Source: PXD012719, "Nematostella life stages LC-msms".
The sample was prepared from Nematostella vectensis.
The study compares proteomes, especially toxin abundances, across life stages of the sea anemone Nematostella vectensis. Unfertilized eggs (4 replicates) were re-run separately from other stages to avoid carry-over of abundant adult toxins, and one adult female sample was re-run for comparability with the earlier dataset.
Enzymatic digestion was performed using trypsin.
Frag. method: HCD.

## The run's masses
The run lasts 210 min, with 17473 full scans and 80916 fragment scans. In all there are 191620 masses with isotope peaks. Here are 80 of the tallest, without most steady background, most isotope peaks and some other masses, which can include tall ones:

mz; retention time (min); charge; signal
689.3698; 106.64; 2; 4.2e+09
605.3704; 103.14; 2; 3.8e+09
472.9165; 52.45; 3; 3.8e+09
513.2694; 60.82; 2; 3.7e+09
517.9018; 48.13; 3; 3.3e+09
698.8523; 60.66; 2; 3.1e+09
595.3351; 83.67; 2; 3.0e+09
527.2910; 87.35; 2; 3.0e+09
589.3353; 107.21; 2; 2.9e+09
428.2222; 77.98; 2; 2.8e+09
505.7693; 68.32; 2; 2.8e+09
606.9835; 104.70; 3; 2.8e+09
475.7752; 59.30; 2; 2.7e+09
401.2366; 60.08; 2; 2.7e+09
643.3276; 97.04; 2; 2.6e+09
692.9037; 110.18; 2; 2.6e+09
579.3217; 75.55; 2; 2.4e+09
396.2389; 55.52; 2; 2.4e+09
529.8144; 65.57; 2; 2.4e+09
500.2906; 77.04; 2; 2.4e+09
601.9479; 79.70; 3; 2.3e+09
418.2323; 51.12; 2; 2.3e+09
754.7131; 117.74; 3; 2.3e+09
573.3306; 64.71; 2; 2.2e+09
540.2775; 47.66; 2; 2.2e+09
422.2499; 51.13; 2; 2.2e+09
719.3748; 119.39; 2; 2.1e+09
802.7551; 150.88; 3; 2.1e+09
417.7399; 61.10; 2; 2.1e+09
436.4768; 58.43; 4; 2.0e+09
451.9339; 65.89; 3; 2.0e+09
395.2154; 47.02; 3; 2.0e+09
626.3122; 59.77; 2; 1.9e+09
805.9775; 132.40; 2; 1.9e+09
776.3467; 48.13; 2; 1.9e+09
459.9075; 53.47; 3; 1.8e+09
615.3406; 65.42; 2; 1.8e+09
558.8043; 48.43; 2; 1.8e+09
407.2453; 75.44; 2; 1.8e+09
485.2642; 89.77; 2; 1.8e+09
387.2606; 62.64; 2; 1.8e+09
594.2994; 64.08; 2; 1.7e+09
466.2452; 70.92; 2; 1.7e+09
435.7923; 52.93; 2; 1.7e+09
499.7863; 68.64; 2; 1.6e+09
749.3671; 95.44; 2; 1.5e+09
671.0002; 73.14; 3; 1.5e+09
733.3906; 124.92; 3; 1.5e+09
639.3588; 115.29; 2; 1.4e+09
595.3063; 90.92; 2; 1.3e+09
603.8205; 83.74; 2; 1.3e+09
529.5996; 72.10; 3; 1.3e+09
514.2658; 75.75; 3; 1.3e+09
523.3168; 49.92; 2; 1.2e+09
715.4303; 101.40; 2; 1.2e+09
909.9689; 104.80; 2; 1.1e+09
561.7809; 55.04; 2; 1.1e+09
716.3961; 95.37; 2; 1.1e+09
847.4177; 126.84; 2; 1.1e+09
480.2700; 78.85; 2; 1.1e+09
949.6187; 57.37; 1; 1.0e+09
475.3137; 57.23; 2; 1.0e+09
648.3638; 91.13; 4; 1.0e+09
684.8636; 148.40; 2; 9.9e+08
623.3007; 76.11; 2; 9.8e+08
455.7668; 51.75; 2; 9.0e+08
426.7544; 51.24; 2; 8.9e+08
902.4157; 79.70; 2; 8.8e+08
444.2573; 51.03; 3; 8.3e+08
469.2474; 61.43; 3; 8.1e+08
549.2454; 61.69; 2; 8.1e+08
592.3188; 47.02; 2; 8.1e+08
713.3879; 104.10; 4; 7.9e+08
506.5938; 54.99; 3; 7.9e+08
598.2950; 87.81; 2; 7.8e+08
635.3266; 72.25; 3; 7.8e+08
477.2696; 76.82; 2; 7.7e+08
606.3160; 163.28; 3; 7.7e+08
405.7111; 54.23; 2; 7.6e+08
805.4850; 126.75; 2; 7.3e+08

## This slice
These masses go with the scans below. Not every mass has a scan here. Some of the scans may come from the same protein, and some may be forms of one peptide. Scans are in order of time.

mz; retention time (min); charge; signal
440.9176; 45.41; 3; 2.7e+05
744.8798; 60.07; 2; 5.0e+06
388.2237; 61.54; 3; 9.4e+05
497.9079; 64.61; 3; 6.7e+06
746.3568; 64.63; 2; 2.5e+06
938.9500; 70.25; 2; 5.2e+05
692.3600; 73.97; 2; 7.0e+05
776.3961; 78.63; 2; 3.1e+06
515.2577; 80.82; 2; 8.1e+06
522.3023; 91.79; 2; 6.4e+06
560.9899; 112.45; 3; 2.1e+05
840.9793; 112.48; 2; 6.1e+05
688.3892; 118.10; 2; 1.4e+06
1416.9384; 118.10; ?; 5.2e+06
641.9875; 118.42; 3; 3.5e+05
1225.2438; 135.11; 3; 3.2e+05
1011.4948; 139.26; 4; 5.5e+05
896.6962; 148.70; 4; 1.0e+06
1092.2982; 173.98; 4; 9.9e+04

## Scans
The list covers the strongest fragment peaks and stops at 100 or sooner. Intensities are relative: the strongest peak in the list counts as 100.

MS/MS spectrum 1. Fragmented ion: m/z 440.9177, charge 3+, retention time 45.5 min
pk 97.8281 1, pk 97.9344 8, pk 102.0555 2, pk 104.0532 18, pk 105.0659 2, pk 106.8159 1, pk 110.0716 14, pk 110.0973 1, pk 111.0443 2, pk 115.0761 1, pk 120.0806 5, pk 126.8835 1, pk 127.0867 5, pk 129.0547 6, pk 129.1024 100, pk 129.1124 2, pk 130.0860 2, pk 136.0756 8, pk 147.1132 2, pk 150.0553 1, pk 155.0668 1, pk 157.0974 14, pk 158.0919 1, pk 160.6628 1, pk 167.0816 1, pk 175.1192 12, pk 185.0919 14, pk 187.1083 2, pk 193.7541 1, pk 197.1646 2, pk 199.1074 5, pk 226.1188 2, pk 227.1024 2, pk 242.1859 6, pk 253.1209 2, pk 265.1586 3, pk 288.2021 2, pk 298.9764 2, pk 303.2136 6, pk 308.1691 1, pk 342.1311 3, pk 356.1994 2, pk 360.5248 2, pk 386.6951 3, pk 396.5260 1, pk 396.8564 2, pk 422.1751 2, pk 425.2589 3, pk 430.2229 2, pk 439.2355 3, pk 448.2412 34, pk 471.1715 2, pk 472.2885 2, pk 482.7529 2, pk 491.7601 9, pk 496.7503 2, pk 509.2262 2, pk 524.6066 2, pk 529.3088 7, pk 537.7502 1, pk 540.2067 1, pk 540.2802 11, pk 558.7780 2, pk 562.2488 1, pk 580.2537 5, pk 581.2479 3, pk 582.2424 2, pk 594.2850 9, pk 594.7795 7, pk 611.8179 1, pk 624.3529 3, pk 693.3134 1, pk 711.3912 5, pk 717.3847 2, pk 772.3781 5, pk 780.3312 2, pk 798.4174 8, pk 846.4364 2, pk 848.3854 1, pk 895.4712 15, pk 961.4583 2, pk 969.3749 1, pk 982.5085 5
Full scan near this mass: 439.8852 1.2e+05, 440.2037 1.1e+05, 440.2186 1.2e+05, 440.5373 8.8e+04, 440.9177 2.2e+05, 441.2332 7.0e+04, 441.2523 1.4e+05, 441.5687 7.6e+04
Peak labels: y1 +R = 175.1192; y2 +L = 288.2021; y3 +H = 425.2589; y5 +AQ = 624.3529; y6 +S = 711.3912; y6++ = 356.1994; y7 +S = 798.4174; y8 +P = 895.4712; y8++ = 448.2412; y9 +S = 982.5085; y9++ = 491.7601; y10++ +P = 540.2802; y10+++ = 360.5248; b2 +LK = 242.1859; y1-NH3 = 158.0919; y8-H2O++ = 439.2355; y9-H2O++ = 482.7529; imm(H) = 110.0716; imm(R) = 129.1124
Best hit: LKPSPSSAQHLR (99%)

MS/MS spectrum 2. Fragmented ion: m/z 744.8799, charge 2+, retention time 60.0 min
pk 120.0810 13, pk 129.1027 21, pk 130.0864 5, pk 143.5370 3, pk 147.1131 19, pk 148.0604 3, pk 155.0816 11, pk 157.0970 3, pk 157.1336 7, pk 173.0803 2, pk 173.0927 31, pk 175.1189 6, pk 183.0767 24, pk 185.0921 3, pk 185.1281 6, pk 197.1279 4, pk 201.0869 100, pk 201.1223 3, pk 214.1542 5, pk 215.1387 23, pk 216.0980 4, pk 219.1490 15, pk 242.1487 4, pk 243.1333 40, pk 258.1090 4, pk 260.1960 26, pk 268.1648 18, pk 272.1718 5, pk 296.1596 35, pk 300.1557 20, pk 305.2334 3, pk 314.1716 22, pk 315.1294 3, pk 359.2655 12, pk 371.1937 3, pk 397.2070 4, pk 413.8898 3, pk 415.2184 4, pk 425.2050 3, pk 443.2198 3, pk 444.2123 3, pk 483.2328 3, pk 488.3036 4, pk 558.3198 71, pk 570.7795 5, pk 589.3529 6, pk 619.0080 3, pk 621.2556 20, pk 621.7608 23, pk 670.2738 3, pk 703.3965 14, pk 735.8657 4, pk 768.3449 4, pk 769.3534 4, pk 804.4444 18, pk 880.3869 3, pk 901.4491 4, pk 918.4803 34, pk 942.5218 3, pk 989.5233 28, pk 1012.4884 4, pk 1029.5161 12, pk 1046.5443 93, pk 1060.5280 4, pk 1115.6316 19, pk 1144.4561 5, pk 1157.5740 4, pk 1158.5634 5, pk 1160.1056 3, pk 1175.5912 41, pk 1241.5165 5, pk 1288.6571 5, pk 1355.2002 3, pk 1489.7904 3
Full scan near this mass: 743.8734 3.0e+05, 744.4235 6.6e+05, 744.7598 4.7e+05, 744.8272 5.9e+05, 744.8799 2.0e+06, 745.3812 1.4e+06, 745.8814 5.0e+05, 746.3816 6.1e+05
Peak labels: y1 +K = 147.1131; y2 +L = 260.1960; y3 +V = 359.2655; y4 +E = 488.3036; y5 +T = 589.3529; y6 +N = 703.3965; y7 +T = 804.4444; y8 +N = 918.4803; y9 +A = 989.5233; y10 +G = 1046.5443; y11 +E = 1175.5912; y12 +L = 1288.6571; b2 +EA = 201.0869; b3 +L = 314.1716; b4 +E = 443.2198; y1-H2O = 129.1027; y1-NH3 = 130.0864; y8-NH3 = 901.4491; y10-NH3 = 1029.5161; y11-H2O = 1157.5740; y11-NH3 = 1158.5634; b2-H2O = 183.0767; b3-H2O = 296.1596; b4-H2O = 425.2050; b8-H2O = 768.3449; a2 = 173.0927; a4 = 415.2184; prec-H2O++ = 735.8657; AL-CO internal = 157.1336; AL internal = 185.1281; LE-CO internal = 215.1387; NT internal = 216.0980; LE internal = 243.1333; EGA internal = 258.1090; LEG internal = 300.1557; ALEG internal = 371.1937
Best hit: EALEGANTNTEVLK (99%)

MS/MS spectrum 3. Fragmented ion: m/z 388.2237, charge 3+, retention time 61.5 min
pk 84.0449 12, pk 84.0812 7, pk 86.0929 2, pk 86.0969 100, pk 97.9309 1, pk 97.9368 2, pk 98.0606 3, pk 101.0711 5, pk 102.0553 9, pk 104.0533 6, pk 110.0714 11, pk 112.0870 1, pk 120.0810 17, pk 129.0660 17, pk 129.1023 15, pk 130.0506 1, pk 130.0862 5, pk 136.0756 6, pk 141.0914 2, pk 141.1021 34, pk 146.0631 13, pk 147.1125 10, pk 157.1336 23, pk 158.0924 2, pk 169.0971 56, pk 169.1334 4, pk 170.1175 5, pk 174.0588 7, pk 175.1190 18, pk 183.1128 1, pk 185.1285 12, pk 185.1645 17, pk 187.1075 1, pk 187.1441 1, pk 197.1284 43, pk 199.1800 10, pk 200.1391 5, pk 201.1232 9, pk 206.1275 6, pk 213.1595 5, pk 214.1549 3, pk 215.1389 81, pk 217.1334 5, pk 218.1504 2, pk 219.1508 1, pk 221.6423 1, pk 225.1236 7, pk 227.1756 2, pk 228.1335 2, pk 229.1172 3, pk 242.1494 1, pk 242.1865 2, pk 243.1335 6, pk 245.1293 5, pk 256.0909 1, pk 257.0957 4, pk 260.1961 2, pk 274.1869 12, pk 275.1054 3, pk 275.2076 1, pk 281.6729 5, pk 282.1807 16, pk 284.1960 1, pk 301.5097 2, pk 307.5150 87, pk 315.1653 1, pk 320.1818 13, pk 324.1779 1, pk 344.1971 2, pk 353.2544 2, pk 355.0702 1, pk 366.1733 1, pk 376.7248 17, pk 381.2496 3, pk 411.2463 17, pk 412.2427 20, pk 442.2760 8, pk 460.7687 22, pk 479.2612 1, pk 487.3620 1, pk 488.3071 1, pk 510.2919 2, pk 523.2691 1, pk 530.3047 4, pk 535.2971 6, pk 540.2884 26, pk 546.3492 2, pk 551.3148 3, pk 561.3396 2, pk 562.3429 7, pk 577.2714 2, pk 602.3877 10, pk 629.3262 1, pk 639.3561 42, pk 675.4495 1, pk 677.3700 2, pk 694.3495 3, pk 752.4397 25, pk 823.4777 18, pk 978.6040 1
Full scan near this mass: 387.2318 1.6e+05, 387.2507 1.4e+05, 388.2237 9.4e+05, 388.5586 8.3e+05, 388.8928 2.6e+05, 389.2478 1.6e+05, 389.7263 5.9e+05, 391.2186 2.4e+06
Peak labels: y1 +R = 175.1190; y2 +V = 274.1869; y3 +H = 411.2463; y3++ = 206.1275; y4 +E = 540.2884; y5 +V = 639.3561; y5++ = 320.1818; y6 +I = 752.4397; y6++ = 376.7248; y7 +A = 823.4777; y7++ = 412.2427; y8++ +P = 460.7687; y8+++ = 307.5150; b2 +EI = 243.1335; y1-NH3 = 158.0924; b2-H2O = 225.1236; a1 = 102.0553; a2 = 215.1389; PA-CO internal = 141.1021; AI-CO internal = 157.1336; PA internal = 169.0971; AI internal = 185.1285; IV-CO internal = 185.1645; VE-CO internal = 201.1232; IV internal = 213.1595; VE internal = 229.1172; IPA internal = 282.1807; AIV internal = 284.1960; PAIV internal = 381.2496; IVEH internal = 479.2612; PAIVE internal = 510.2919; imm(E-H2O) = 84.0449; imm(L/I) = 86.0969; imm(H) = 110.0714; imm(R-NH3) = 112.0870
Best hit: EIPAIVEHVR (99%)

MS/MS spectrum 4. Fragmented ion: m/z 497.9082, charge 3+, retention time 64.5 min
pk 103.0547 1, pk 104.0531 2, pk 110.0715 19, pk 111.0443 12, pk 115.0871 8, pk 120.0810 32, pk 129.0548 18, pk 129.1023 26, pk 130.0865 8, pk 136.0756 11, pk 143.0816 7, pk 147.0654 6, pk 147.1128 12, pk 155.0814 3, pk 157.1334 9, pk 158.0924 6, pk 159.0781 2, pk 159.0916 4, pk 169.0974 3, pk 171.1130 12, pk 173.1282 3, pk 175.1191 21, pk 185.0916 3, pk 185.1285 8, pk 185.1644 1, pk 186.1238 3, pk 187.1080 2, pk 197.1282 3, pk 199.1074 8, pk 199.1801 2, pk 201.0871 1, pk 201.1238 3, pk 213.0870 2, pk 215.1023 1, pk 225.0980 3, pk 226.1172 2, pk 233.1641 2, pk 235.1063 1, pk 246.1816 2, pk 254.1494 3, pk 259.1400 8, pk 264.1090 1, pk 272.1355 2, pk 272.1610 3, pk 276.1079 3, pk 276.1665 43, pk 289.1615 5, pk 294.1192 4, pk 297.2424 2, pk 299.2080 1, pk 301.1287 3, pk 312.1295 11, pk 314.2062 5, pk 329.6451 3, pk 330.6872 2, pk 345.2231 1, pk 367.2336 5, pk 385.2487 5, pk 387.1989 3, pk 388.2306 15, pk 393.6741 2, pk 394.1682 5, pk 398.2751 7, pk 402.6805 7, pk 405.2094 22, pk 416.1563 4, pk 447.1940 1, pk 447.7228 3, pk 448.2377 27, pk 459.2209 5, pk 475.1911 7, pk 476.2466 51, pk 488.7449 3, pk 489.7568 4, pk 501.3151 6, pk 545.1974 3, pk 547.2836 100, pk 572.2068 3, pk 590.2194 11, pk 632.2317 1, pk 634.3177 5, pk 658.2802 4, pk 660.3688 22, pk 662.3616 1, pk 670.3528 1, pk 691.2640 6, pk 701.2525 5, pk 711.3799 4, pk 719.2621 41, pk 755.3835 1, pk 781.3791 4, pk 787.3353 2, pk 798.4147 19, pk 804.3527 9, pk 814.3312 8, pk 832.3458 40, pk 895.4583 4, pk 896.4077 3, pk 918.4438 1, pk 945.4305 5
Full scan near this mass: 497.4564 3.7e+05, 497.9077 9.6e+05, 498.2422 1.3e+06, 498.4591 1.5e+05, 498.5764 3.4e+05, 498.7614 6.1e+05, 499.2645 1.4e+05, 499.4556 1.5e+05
Peak labels: y1 +R = 175.1191; y2 +T = 276.1665; y3 +E = 405.2094; y4 +A = 476.2466; y5 +A = 547.2836; y6 +L = 660.3688; y6++ = 330.6872; b3 +SSH = 312.1295; b4 +Y = 475.1911; b5 +D = 590.2194; b6 +E = 719.2621; b7 +L = 832.3458; b8 +L = 945.4305; y1-NH3 = 158.0924; y2-NH3 = 259.1400; y3-H2O = 387.1989; y4-NH3 = 459.2209; b3-H2O = 294.1192; b5-H2O = 572.2068; b6-H2O = 701.2525; b7-H2O = 814.3312; a6 = 691.2640; a7 = 804.3527; AA-CO internal = 115.0871; AA internal = 143.0816; LA-CO internal = 157.1334; LA internal = 185.1285; AE internal = 201.0871; SH internal = 225.0980; HY internal = 301.1287; HYD internal = 416.1563; HYDE internal = 545.1974; imm(H) = 110.0715; imm(Y) = 136.0756
Best hit: SSHYDELLAAETR (99%)

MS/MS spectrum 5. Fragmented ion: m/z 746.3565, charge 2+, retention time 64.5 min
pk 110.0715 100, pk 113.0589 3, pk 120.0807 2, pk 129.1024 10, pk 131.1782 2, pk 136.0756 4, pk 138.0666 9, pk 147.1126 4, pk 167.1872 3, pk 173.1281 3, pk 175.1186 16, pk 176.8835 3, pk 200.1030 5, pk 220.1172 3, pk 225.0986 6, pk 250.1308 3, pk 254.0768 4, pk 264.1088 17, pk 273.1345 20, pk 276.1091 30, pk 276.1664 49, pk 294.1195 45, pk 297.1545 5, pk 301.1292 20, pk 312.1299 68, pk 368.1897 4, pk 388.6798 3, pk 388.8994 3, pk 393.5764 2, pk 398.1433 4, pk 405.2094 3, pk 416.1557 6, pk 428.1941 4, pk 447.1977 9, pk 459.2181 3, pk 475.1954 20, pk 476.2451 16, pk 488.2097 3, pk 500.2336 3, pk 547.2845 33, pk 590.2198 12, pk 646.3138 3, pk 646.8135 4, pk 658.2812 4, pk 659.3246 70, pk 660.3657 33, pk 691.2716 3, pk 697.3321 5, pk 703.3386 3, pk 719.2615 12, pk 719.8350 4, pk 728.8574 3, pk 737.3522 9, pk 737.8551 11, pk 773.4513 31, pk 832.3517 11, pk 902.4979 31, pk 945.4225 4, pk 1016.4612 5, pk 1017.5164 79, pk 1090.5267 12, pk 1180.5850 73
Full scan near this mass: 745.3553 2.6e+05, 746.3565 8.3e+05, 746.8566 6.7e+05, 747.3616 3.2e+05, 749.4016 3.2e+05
Same neutral mass as scan 4, in a different charge state and at about the same time. Shared peaks include scan 4's b7, b8, y1, y2, y3, y4, y5 and y6.
Peak labels: y1 +R = 175.1186; y2 +T = 276.1664; y3 +E = 405.2094; y4 +A = 476.2451; y5 +A = 547.2845; y6 +L = 660.3657; y7 +L = 773.4513; y8 +E = 902.4979; y9 +D = 1017.5164; y10 +Y = 1180.5850; y11++ +H = 659.3246; b3 +SSH = 312.1299; b4 +Y = 475.1954; b5 +D = 590.2198; b6 +E = 719.2615; b7 +L = 832.3517; b8 +L = 945.4225; b9 +A = 1016.4612; y4-NH3 = 459.2181; b3-H2O = 294.1195; a4 = 447.1977; a6 = 691.2716; prec-H2O++ = 737.3522; SH internal = 225.0986; HY-CO internal = 273.1345; HY internal = 301.1292; HYD internal = 416.1557; imm(H) = 110.0715; imm(Y) = 136.0756; prec-H2O++ 13C = 737.8551
Best hit: SSHYDELLAAETR (99%)

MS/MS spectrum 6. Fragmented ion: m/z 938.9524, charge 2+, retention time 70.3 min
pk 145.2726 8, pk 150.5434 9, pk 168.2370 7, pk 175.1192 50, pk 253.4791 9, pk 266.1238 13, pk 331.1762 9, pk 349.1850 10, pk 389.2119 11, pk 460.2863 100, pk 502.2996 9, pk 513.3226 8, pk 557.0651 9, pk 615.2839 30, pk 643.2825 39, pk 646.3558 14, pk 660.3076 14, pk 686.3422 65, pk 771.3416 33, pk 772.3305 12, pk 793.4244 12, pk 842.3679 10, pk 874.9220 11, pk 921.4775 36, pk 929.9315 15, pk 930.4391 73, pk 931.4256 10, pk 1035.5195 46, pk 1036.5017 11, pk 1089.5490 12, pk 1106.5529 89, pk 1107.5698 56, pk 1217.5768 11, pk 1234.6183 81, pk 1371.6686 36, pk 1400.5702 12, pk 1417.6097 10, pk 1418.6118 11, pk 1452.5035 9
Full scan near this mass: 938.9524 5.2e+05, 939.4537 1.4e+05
Peak labels: y1 +R = 175.1192; y4 +TAI = 460.2863; y6 +AD = 646.3558; y7 +F = 793.4244; y8 +Q = 921.4775; y9 +N = 1035.5195; y10 +A = 1106.5529; y11 +Q = 1234.6183; y12 +H = 1371.6686; y12++ = 686.3422; y15++ +TFE = 874.9220; b6 = 643.2825; b7 +Q = 771.3416; b8 +A = 842.3679; b13 = 1417.6097; y11-NH3 = 1217.5768; b13-NH3 = 1400.5702; a6 = 615.2839; prec-H2O++ = 929.9315; prec-NH3++ = 930.4391; HQ internal = 266.1238; b13 13C = 1418.6118
Best hit: AGTFEHQANQFADTAIR (99%)

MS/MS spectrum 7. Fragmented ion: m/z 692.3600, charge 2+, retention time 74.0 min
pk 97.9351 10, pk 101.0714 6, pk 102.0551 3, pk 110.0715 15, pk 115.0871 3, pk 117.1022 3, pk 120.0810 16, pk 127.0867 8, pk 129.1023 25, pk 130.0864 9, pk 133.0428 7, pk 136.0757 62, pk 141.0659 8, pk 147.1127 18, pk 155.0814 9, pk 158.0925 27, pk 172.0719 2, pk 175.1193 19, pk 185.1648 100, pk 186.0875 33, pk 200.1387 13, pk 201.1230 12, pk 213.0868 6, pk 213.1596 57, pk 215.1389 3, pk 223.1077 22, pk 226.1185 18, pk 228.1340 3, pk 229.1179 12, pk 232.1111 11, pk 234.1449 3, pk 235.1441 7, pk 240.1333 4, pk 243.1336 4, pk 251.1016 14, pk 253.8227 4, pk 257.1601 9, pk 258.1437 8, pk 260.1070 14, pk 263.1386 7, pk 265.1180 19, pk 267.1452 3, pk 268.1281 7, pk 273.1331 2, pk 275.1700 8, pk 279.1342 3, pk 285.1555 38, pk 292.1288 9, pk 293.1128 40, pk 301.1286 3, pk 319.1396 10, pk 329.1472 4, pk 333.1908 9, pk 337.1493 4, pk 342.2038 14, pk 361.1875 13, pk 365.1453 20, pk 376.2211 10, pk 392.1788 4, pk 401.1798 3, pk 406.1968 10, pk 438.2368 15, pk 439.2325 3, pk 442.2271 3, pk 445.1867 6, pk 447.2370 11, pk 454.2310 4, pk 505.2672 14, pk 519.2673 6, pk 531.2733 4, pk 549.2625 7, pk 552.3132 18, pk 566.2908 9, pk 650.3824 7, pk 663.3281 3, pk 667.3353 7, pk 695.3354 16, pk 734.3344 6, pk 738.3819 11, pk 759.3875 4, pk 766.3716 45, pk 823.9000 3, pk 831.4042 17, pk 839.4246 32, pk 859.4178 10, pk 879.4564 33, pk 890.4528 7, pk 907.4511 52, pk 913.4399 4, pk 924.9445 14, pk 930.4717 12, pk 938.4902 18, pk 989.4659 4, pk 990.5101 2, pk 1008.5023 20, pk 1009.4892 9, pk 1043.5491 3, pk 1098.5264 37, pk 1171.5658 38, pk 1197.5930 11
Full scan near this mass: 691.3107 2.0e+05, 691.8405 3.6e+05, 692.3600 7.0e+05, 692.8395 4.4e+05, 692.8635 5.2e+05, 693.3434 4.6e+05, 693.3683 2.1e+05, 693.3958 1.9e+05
Peak labels: y1 +K = 147.1127; y2 +Q = 275.1700; y3 +Y = 438.2368; y4 +Q = 566.2908; y5 +E = 695.3354; y6 +A = 766.3716; y7 +I = 879.4564; y8 +E = 1008.5023; y9 +Y = 1171.5658; b2 +IV = 213.1596; b3 +Y = 376.2211; b4 +E = 505.2672; y1-H2O = 129.1023; y1-NH3 = 130.0864; y2-H2O = 257.1601; y2-NH3 = 258.1437; y4-NH3 = 549.2625; a2 = 185.1648; AEQ internal = 329.1472; VYE internal = 392.1788; YEI internal = 406.1968; IAEQ internal = 442.2271; imm(Q) = 101.0714; imm(E) = 102.0551; imm(Y) = 136.0757
Best hit: IVYEIAEQYQK (99%)

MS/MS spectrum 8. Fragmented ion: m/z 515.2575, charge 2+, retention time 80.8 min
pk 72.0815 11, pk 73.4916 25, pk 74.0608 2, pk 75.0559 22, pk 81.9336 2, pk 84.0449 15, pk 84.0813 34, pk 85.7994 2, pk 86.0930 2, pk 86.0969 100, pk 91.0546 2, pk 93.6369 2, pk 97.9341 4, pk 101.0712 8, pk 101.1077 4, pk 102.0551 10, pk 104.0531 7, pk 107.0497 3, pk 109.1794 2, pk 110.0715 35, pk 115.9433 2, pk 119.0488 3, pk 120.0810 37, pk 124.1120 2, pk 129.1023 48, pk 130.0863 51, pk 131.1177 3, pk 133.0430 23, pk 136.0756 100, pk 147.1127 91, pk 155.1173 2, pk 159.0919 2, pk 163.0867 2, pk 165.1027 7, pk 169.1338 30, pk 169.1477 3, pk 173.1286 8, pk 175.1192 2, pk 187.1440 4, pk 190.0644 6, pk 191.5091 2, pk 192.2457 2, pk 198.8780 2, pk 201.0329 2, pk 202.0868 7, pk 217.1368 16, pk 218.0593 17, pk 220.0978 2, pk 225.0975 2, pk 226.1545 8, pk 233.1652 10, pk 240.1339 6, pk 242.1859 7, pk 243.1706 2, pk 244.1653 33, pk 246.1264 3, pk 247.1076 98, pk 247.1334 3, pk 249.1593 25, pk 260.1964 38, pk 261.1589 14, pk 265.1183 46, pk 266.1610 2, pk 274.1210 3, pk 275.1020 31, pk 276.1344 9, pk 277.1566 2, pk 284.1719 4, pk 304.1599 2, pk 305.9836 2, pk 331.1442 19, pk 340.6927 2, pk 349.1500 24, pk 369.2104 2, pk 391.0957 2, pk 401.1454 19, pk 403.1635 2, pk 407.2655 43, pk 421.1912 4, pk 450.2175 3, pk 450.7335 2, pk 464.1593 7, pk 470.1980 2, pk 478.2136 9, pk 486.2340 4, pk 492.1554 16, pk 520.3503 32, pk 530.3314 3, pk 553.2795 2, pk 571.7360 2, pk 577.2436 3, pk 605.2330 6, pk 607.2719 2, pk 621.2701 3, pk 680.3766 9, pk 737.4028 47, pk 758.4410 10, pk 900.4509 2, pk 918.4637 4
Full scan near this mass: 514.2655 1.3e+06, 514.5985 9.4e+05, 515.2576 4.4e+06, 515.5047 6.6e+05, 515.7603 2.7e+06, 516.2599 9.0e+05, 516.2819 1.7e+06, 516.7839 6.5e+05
Peak labels: y1 +K = 147.1127; y2 +L = 260.1964; y3 +F = 407.2655; y4 +I = 520.3503; y5 +C(cam) = 680.3766; y5++ = 340.6927; y6 +G = 737.4028; y6++ = 369.2104; y7 +Y = 900.4509; y7++ = 450.7335; y1-H2O = 129.1023; y1-NH3 = 130.0863; y2-H2O = 242.1859; y2-NH3 = 243.1706; b2-H2O = 275.1020; b4-H2O = 492.1554; b5-H2O = 605.2330; a1 = 102.0551; a2 = 265.1183; GC(cam)-CO internal = 190.0644; GC(cam) internal = 218.0593; IF-CO internal = 233.1652; C(cam)I-CO internal = 246.1264; IF internal = 261.1589; C(cam)I internal = 274.1210; GC(cam)I internal = 331.1442; C(cam)IF internal = 421.1912; GC(cam)IF internal = 478.2136; imm(E-H2O) = 84.0449; imm(K-NH3) = 84.0813; imm(L/I) = 86.0969; imm(K) = 101.1077; imm(F) = 120.0810; imm(C(cam)) = 133.0430; imm(Y) = 136.0756
Best hit: EYGC(cam)IFLK (99%)

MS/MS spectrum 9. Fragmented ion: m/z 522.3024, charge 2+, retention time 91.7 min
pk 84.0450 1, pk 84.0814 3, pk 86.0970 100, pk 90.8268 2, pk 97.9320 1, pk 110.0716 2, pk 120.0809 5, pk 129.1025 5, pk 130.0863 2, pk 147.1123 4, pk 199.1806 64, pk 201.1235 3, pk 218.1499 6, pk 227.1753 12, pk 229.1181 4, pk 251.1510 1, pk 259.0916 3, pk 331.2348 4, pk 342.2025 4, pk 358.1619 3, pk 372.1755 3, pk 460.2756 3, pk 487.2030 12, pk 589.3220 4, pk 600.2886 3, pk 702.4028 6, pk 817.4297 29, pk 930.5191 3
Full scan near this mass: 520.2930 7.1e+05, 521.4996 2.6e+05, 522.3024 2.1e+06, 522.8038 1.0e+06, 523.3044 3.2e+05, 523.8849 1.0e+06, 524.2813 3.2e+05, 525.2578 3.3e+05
Peak labels: y1 +K = 147.1123; y2 +A = 218.1499; y3 +I = 331.2348; y4 +E = 460.2756; y5 +E = 589.3220; y6 +L = 702.4028; y7 +D = 817.4297; y8 +I = 930.5191; b2 +LI = 227.1753; b3 +D = 342.2025; y1-H2O = 129.1025; y1-NH3 = 130.0863; y2-NH3 = 201.1235; a2 = 199.1806; ID internal = 229.1181; EE internal = 259.0916; DLE internal = 358.1619; LEE internal = 372.1755; DLEE internal = 487.2030; imm(E-H2O) = 84.0450; imm(K-NH3) = 84.0814; imm(L/I) = 86.0970
Best hit: LIDLEEIAK (99%)

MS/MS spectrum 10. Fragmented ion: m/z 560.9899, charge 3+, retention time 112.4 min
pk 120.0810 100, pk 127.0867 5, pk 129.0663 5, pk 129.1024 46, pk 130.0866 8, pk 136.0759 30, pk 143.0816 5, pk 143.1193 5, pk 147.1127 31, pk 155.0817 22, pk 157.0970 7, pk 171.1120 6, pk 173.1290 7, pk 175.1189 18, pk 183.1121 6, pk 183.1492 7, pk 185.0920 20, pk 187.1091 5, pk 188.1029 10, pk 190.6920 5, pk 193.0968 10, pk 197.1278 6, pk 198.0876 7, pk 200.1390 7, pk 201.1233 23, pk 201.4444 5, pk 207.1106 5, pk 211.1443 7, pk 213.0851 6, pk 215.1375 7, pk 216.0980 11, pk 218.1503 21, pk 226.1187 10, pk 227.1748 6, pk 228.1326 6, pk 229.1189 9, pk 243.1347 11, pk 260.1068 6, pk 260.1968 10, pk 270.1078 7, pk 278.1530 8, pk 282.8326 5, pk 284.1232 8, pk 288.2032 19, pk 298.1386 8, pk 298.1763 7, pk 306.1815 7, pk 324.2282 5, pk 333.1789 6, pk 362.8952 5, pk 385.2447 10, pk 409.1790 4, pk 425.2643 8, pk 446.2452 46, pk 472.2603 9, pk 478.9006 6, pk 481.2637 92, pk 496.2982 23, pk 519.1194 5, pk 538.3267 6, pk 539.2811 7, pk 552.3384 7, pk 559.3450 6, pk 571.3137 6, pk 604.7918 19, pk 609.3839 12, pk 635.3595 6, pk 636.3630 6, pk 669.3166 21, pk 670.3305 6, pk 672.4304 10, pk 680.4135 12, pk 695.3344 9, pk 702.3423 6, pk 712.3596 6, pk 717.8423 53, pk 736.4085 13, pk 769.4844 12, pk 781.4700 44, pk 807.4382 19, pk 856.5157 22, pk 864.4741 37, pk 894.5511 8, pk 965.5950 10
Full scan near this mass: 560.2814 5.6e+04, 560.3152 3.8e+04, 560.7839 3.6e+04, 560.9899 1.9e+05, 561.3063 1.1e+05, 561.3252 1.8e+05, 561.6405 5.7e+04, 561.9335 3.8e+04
Peak labels: y1 +K = 147.1127; y2 +A = 218.1503; y3 +D = 333.1789; y5 +II = 559.3450; y6 +L = 672.4304; y7 +P = 769.4844; y7++ = 385.2447; y8 +S = 856.5157; b2 +VG = 157.0970; b7 = 712.3596; y1-NH3 = 130.0866; y2-H2O = 200.1390; y2-NH3 = 201.1233; b7-NH3 = 695.3344; b8-H2O = 807.4382; a2 = 129.1024; ISP internal = 298.1763; PLI internal = 324.2282; PLIID internal = 552.3384
Best hit: VGNLEQAISPLIIDAK (99%)

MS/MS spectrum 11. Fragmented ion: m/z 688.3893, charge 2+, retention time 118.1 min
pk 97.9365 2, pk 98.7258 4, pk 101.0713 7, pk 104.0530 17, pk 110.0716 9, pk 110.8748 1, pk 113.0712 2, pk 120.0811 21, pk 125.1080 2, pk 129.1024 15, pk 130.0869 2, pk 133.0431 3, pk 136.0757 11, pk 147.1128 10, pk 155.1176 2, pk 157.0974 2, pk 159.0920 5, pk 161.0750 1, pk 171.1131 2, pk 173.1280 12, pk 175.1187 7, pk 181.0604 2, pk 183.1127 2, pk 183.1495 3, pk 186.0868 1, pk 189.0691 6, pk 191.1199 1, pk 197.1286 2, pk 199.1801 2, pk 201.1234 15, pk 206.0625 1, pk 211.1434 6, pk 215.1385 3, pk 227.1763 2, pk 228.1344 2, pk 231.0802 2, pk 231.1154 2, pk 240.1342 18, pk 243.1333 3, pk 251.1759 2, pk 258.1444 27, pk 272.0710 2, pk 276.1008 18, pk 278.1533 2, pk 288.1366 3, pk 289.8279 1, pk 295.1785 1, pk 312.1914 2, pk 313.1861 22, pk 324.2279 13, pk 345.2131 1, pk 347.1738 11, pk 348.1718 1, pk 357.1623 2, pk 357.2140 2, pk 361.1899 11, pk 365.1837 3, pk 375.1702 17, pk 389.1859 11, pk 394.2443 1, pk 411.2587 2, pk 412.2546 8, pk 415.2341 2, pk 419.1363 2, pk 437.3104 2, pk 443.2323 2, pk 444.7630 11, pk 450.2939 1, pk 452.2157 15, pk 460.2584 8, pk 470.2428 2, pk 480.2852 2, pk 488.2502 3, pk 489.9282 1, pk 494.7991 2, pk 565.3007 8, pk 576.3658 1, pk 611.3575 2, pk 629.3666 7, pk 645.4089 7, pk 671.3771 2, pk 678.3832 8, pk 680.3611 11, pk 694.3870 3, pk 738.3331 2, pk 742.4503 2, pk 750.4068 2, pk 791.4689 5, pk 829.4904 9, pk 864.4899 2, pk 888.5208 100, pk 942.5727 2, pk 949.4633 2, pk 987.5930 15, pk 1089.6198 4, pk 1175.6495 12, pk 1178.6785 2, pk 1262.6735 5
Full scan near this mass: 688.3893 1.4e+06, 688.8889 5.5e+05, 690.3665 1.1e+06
Peak labels: y1 +K = 147.1128; y2 +M = 278.1533; y3 +S = 365.1837; y4 +S = 452.2157; y5 +I = 565.3007; y6 +L = 678.3832; y7 +L = 791.4689; y8 +P = 888.5208; y8++ = 444.7630; y9 +V = 987.5930; y11 +GM = 1175.6495; y12 +S = 1262.6735; b2 +LS = 201.1234; b3 +G = 258.1444; b4 +M = 389.1859; b5 +V = 488.2502; y1-H2O = 129.1024; y1-NH3 = 130.0869; y3-H2O = 347.1738; b2-H2O = 183.1127; b3-H2O = 240.1342; b5-H2O = 470.2428; a2 = 173.1280; a4 = 361.1899; a5 = 460.2584; GM-CO internal = 161.0750; PL-CO internal = 183.1495; GM internal = 189.0691; VP internal = 197.1286; LL-CO internal = 199.1801; PL internal = 211.1434; LL internal = 227.1763; MV internal = 231.1154; SGM internal = 276.1008; GMV internal = 288.1366; PLL internal = 324.2279; SGMV internal = 375.1702; PLLI internal = 437.3104; imm(M) = 104.0530
Best hit: LSGMVPLLISSMK (99%)

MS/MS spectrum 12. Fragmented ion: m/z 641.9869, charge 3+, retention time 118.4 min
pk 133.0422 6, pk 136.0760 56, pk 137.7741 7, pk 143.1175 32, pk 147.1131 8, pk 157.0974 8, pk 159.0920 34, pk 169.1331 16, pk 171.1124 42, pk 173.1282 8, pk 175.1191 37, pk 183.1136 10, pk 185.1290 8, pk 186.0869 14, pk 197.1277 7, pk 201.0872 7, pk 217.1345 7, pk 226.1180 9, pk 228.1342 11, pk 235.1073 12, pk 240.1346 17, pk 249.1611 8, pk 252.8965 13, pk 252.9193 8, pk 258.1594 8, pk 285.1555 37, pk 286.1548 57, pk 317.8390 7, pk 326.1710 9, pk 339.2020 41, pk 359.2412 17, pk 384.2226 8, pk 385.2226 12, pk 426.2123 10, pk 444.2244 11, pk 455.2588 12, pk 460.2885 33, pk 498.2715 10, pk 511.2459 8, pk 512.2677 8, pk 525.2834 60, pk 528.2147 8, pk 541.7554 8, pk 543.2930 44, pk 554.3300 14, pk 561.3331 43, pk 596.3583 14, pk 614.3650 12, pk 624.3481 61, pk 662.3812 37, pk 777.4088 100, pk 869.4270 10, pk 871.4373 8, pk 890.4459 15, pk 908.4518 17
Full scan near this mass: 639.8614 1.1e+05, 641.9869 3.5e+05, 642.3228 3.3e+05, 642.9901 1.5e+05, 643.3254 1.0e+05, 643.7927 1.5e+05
Peak labels: y1 +R = 175.1191; y3 +AL = 359.2412; y4 +T = 460.2885; y5 +T = 561.3331; y6 +T = 662.3812; y7 +D = 777.4088; y8 +M = 908.4518; b2 +AV = 171.1124; b5 +VGQ = 455.2588; b6 +V = 554.3300; b9 +AED = 869.4270; y8-H2O = 890.4459; a2 = 143.1175; VGQ internal = 285.1555; VVGQ internal = 384.2226
Best hit: AVVGQVAEDFMDTTTALR (99%)

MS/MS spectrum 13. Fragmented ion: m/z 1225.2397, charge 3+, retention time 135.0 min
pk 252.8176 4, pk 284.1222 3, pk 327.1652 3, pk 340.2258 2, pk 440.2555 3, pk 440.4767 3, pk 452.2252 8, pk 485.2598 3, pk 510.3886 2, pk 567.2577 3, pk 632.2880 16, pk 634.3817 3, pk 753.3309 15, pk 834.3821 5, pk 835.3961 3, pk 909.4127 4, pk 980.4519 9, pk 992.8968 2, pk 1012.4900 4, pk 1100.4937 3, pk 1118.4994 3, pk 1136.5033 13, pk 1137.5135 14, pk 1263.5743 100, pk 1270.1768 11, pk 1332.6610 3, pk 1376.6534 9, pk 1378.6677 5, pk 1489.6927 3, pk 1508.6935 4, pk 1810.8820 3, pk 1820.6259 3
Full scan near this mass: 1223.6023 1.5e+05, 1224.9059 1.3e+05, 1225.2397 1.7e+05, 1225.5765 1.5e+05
Peak labels: nothing assigned
Best hit: not identified

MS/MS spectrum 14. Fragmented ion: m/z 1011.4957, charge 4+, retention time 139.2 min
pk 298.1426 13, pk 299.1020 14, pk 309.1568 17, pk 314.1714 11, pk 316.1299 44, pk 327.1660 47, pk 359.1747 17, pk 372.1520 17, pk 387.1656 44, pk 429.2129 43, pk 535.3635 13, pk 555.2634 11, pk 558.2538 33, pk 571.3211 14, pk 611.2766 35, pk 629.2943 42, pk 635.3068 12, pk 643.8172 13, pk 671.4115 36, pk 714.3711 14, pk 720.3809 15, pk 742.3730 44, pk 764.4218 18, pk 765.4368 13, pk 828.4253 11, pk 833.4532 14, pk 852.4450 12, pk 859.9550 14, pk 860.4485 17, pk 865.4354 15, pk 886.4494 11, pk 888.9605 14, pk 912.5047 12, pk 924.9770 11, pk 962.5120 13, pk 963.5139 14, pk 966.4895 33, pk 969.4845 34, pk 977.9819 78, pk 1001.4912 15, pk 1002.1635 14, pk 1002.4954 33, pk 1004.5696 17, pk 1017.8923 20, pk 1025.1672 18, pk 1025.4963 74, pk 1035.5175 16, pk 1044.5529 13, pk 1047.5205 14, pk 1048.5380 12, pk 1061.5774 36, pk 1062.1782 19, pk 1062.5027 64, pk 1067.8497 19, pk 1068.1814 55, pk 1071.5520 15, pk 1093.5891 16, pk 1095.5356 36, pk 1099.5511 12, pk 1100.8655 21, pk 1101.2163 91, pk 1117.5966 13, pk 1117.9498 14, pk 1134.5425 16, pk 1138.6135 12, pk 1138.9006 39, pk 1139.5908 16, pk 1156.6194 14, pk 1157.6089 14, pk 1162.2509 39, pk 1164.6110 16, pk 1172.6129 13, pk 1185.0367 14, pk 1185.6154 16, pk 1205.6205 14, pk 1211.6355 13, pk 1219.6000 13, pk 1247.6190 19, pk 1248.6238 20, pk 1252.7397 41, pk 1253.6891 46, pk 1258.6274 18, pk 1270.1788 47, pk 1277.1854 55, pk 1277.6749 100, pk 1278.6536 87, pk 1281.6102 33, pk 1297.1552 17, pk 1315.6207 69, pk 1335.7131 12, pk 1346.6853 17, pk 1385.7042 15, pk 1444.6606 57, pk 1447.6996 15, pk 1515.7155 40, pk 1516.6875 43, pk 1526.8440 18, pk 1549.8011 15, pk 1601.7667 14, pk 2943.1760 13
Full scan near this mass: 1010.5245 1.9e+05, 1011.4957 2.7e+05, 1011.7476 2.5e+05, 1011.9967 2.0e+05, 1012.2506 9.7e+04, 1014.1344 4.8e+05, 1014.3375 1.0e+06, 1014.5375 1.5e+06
Peak labels: y4 = 535.3635; y6 +ND = 764.4218; y8 +SD = 966.4895; y9 +E = 1095.5356; y11 +GY = 1315.6207; y12 +E = 1444.6606; y13 +A = 1515.7155; y17++ = 977.9819; y23++ = 1281.6102; y28+++ = 1025.4963; y29++ +Q = 1601.7667; y29+++ = 1068.1814; y30+++ +V = 1101.2163; y31+++ +L = 1138.9006; b3 +LEW = 429.2129; b4 +E = 558.2538; b5 +A = 629.2943; b6 +L = 742.3730; b5-H2O = 611.2766; PTQ-H2O internal = 309.1568; EAL internal = 314.1714; PTQ internal = 327.1660; WEA internal = 387.1656
Best hit: LEWEALVQAAQ(deam)QIGHGQDLPTQLAEGYESDNDFLKK (30%) or LEWEALVQ(deam)AAQQIGHGQDLPTQLAEGYESDNDFLKK (25%) or LEWEALVQAAQQ(deam)IGHGQDLPTQLAEGYESDNDFLKK (25%) or LEWEALVQAAQQIGHGQDLPTQLAEGYESDNDFLKK via the M+1 peak (5%)

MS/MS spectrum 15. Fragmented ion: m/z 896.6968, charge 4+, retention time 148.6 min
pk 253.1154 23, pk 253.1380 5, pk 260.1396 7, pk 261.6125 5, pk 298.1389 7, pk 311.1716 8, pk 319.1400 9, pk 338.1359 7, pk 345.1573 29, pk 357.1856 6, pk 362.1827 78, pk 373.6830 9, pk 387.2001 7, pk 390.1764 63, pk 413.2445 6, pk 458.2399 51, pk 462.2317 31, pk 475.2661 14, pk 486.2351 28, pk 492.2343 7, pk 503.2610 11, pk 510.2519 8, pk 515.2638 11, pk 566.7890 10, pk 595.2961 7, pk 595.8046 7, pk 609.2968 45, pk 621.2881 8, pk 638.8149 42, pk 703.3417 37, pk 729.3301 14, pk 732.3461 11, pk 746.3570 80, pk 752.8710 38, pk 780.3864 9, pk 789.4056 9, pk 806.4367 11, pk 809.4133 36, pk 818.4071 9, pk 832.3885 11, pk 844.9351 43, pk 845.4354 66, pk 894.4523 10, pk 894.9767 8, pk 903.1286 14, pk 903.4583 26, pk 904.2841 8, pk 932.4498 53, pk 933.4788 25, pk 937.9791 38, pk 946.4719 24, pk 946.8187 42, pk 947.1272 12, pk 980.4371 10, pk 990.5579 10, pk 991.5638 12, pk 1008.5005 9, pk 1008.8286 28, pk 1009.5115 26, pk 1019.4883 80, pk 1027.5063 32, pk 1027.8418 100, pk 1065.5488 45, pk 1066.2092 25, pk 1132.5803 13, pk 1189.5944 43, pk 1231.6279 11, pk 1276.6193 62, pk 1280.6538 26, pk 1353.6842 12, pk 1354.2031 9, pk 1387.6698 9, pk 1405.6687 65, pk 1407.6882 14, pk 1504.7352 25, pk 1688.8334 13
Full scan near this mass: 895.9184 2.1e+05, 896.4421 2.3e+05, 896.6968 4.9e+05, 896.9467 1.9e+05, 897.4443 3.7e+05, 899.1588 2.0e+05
Peak labels: y4 = 462.2317; y5 +F = 609.2968; y6++ +H = 373.6830; y7 +V = 845.4354; y8 +S = 932.4498; y9 +S = 1019.4883; y9++ = 510.2519; y10 +L = 1132.5803; y10++ = 566.7890; y11 +G = 1189.5944; y11++ = 595.2961; y12 +S = 1276.6193; y12++ = 638.8149; y13 +E = 1405.6687; y13++ = 703.3417; y14 +V = 1504.7352; y14++ = 752.8710; y15++ +L = 809.4133; y16++ +A = 844.9351; y18++ +SV = 937.9791; y25++ = 1353.6842; y26+++ +M = 946.4719; y27+++ +W = 1008.5005; y28+++ +G = 1027.5063; b4 = 390.1764; b5 +I = 503.2610; b7 +GW = 746.3570; y3-H2O = 357.1856; y13-H2O = 1387.6698; b5-NH3 = 486.2351; b7-NH3 = 729.3301; b13-H2O++ = 732.3461; a4 = 362.1827; a5 = 475.2661; GNF internal = 319.1400; y27+++ 13C = 1008.8286; y28+++ 13C = 1027.8418
Best hit: AGNFIGWMFVDDKNLSVALVESGLSSVHFSAER via the M+1 peak (80%) or AGNFIGWMFVDDKN(deam)LSVALVESGLSSVHFSAER (5%)
Deamidation and a 13C precursor both add about 1 Da.

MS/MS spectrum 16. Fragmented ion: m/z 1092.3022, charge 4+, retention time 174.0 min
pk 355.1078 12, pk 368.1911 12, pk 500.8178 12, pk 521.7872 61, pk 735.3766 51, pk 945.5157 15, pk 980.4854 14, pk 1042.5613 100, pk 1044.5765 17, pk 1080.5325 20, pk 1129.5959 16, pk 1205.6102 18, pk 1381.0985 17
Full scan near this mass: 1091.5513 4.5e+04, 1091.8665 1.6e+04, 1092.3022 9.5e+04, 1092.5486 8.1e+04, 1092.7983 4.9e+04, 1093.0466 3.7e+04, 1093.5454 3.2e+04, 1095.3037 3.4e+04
Peak labels: y7 = 735.3766; y7++ = 368.1911; y9 +PL = 945.5157; y10 +P = 1042.5613; y10++ = 521.7872; y11 +S = 1129.5959; b9 = 1080.5325
Best hit: NELTFYAQLVETGPQLEQLMTDLNTELGSSPPLPGSFTAR via the M+1 peak (50%) or NELTFYAQLVETGPQLEQLMTDLN(deam)TELGSSPPLPGSFTAR (5%)
Deamidation and a 13C precursor both add about 1 Da.

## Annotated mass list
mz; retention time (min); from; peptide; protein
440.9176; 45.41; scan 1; LKPSPSSAQHLR; Carboxylic ester hydrolase (A7RN08)
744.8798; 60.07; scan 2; EALEGANTNTEVLK; Charged multivesicular body protein 4b (A7RMK0)
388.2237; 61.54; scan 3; EIPAIVEHVR; Staphylococcal nuclease domain-containing protein 1 (A7RXU0)
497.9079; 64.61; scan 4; SSHYDELLAAETR; Staphylococcal nuclease domain-containing protein 1 (A7RXU0)
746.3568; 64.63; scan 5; SSHYDELLAAETR; Staphylococcal nuclease domain-containing protein 1 (A7RXU0)
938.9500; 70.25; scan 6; AGTFEHQANQFADTAIR; Vinculin (A7SKI3)
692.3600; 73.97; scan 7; IVYEIAEQYQK; Ig-like domain-containing protein (A7RTE3)
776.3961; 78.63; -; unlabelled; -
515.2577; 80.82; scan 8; EYGC(cam)IFLK; Staphylococcal nuclease domain-containing protein 1 (A7RXU0)
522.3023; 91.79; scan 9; LIDLEEIAK; Staphylococcal nuclease domain-containing protein 1 (A7RXU0)
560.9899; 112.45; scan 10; VGNLEQAISPLIIDAK; Vinculin (A7SKI3)
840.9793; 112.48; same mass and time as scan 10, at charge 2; VGNLEQAISPLIIDAK; Vinculin (A7SKI3)
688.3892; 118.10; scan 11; LSGMVPLLISSMK; Vinculin (A7SKI3)
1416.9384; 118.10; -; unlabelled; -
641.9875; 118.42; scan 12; AVVGQVAEDFMDTTTALR; Vinculin (A7SKI3)
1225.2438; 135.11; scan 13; unlabelled; -
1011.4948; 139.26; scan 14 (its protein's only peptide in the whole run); LEWEALVQAAQ(deam)QIGHGQDLPTQLAEGYESDNDFLKK (modification uncertain); Multifunctional methyltransferase subunit TRM112-like protein (A7RGF4) (rests on one peptide)
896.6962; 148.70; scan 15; AGNFIGWMFVDDKNLSVALVESGLSSVHFSAER via the M+1 peak (uncertain); Staphylococcal nuclease domain-containing protein 1 (A7RXU0)
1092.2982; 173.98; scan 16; NELTFYAQLVETGPQLEQLMTDLNTELGSSPPLPGSFTAR via the M+1 peak (uncertain); Staphylococcal nuclease domain-containing protein 1 (A7RXU0), if the peptide is right

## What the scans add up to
- Scans 3, 4, 5, 8, 9 and 15: 5 peptides of Staphylococcal nuclease domain-containing protein 1 (NEMVEDRAFT_v1g183195, A7RXU0). These scans cover residues 98-105, 140-148, 184-193, 462-474 and 597-629 of its 897 residues. Scan 16 may belong here too.
- Scans 6, 10, 11 and 12: 4 peptides of Vinculin (NEMVEDRAFT_v1g245872, A7SKI3). These scans cover residues 197-209, 479-496, 519-535 and 677-692 of its 901 residues.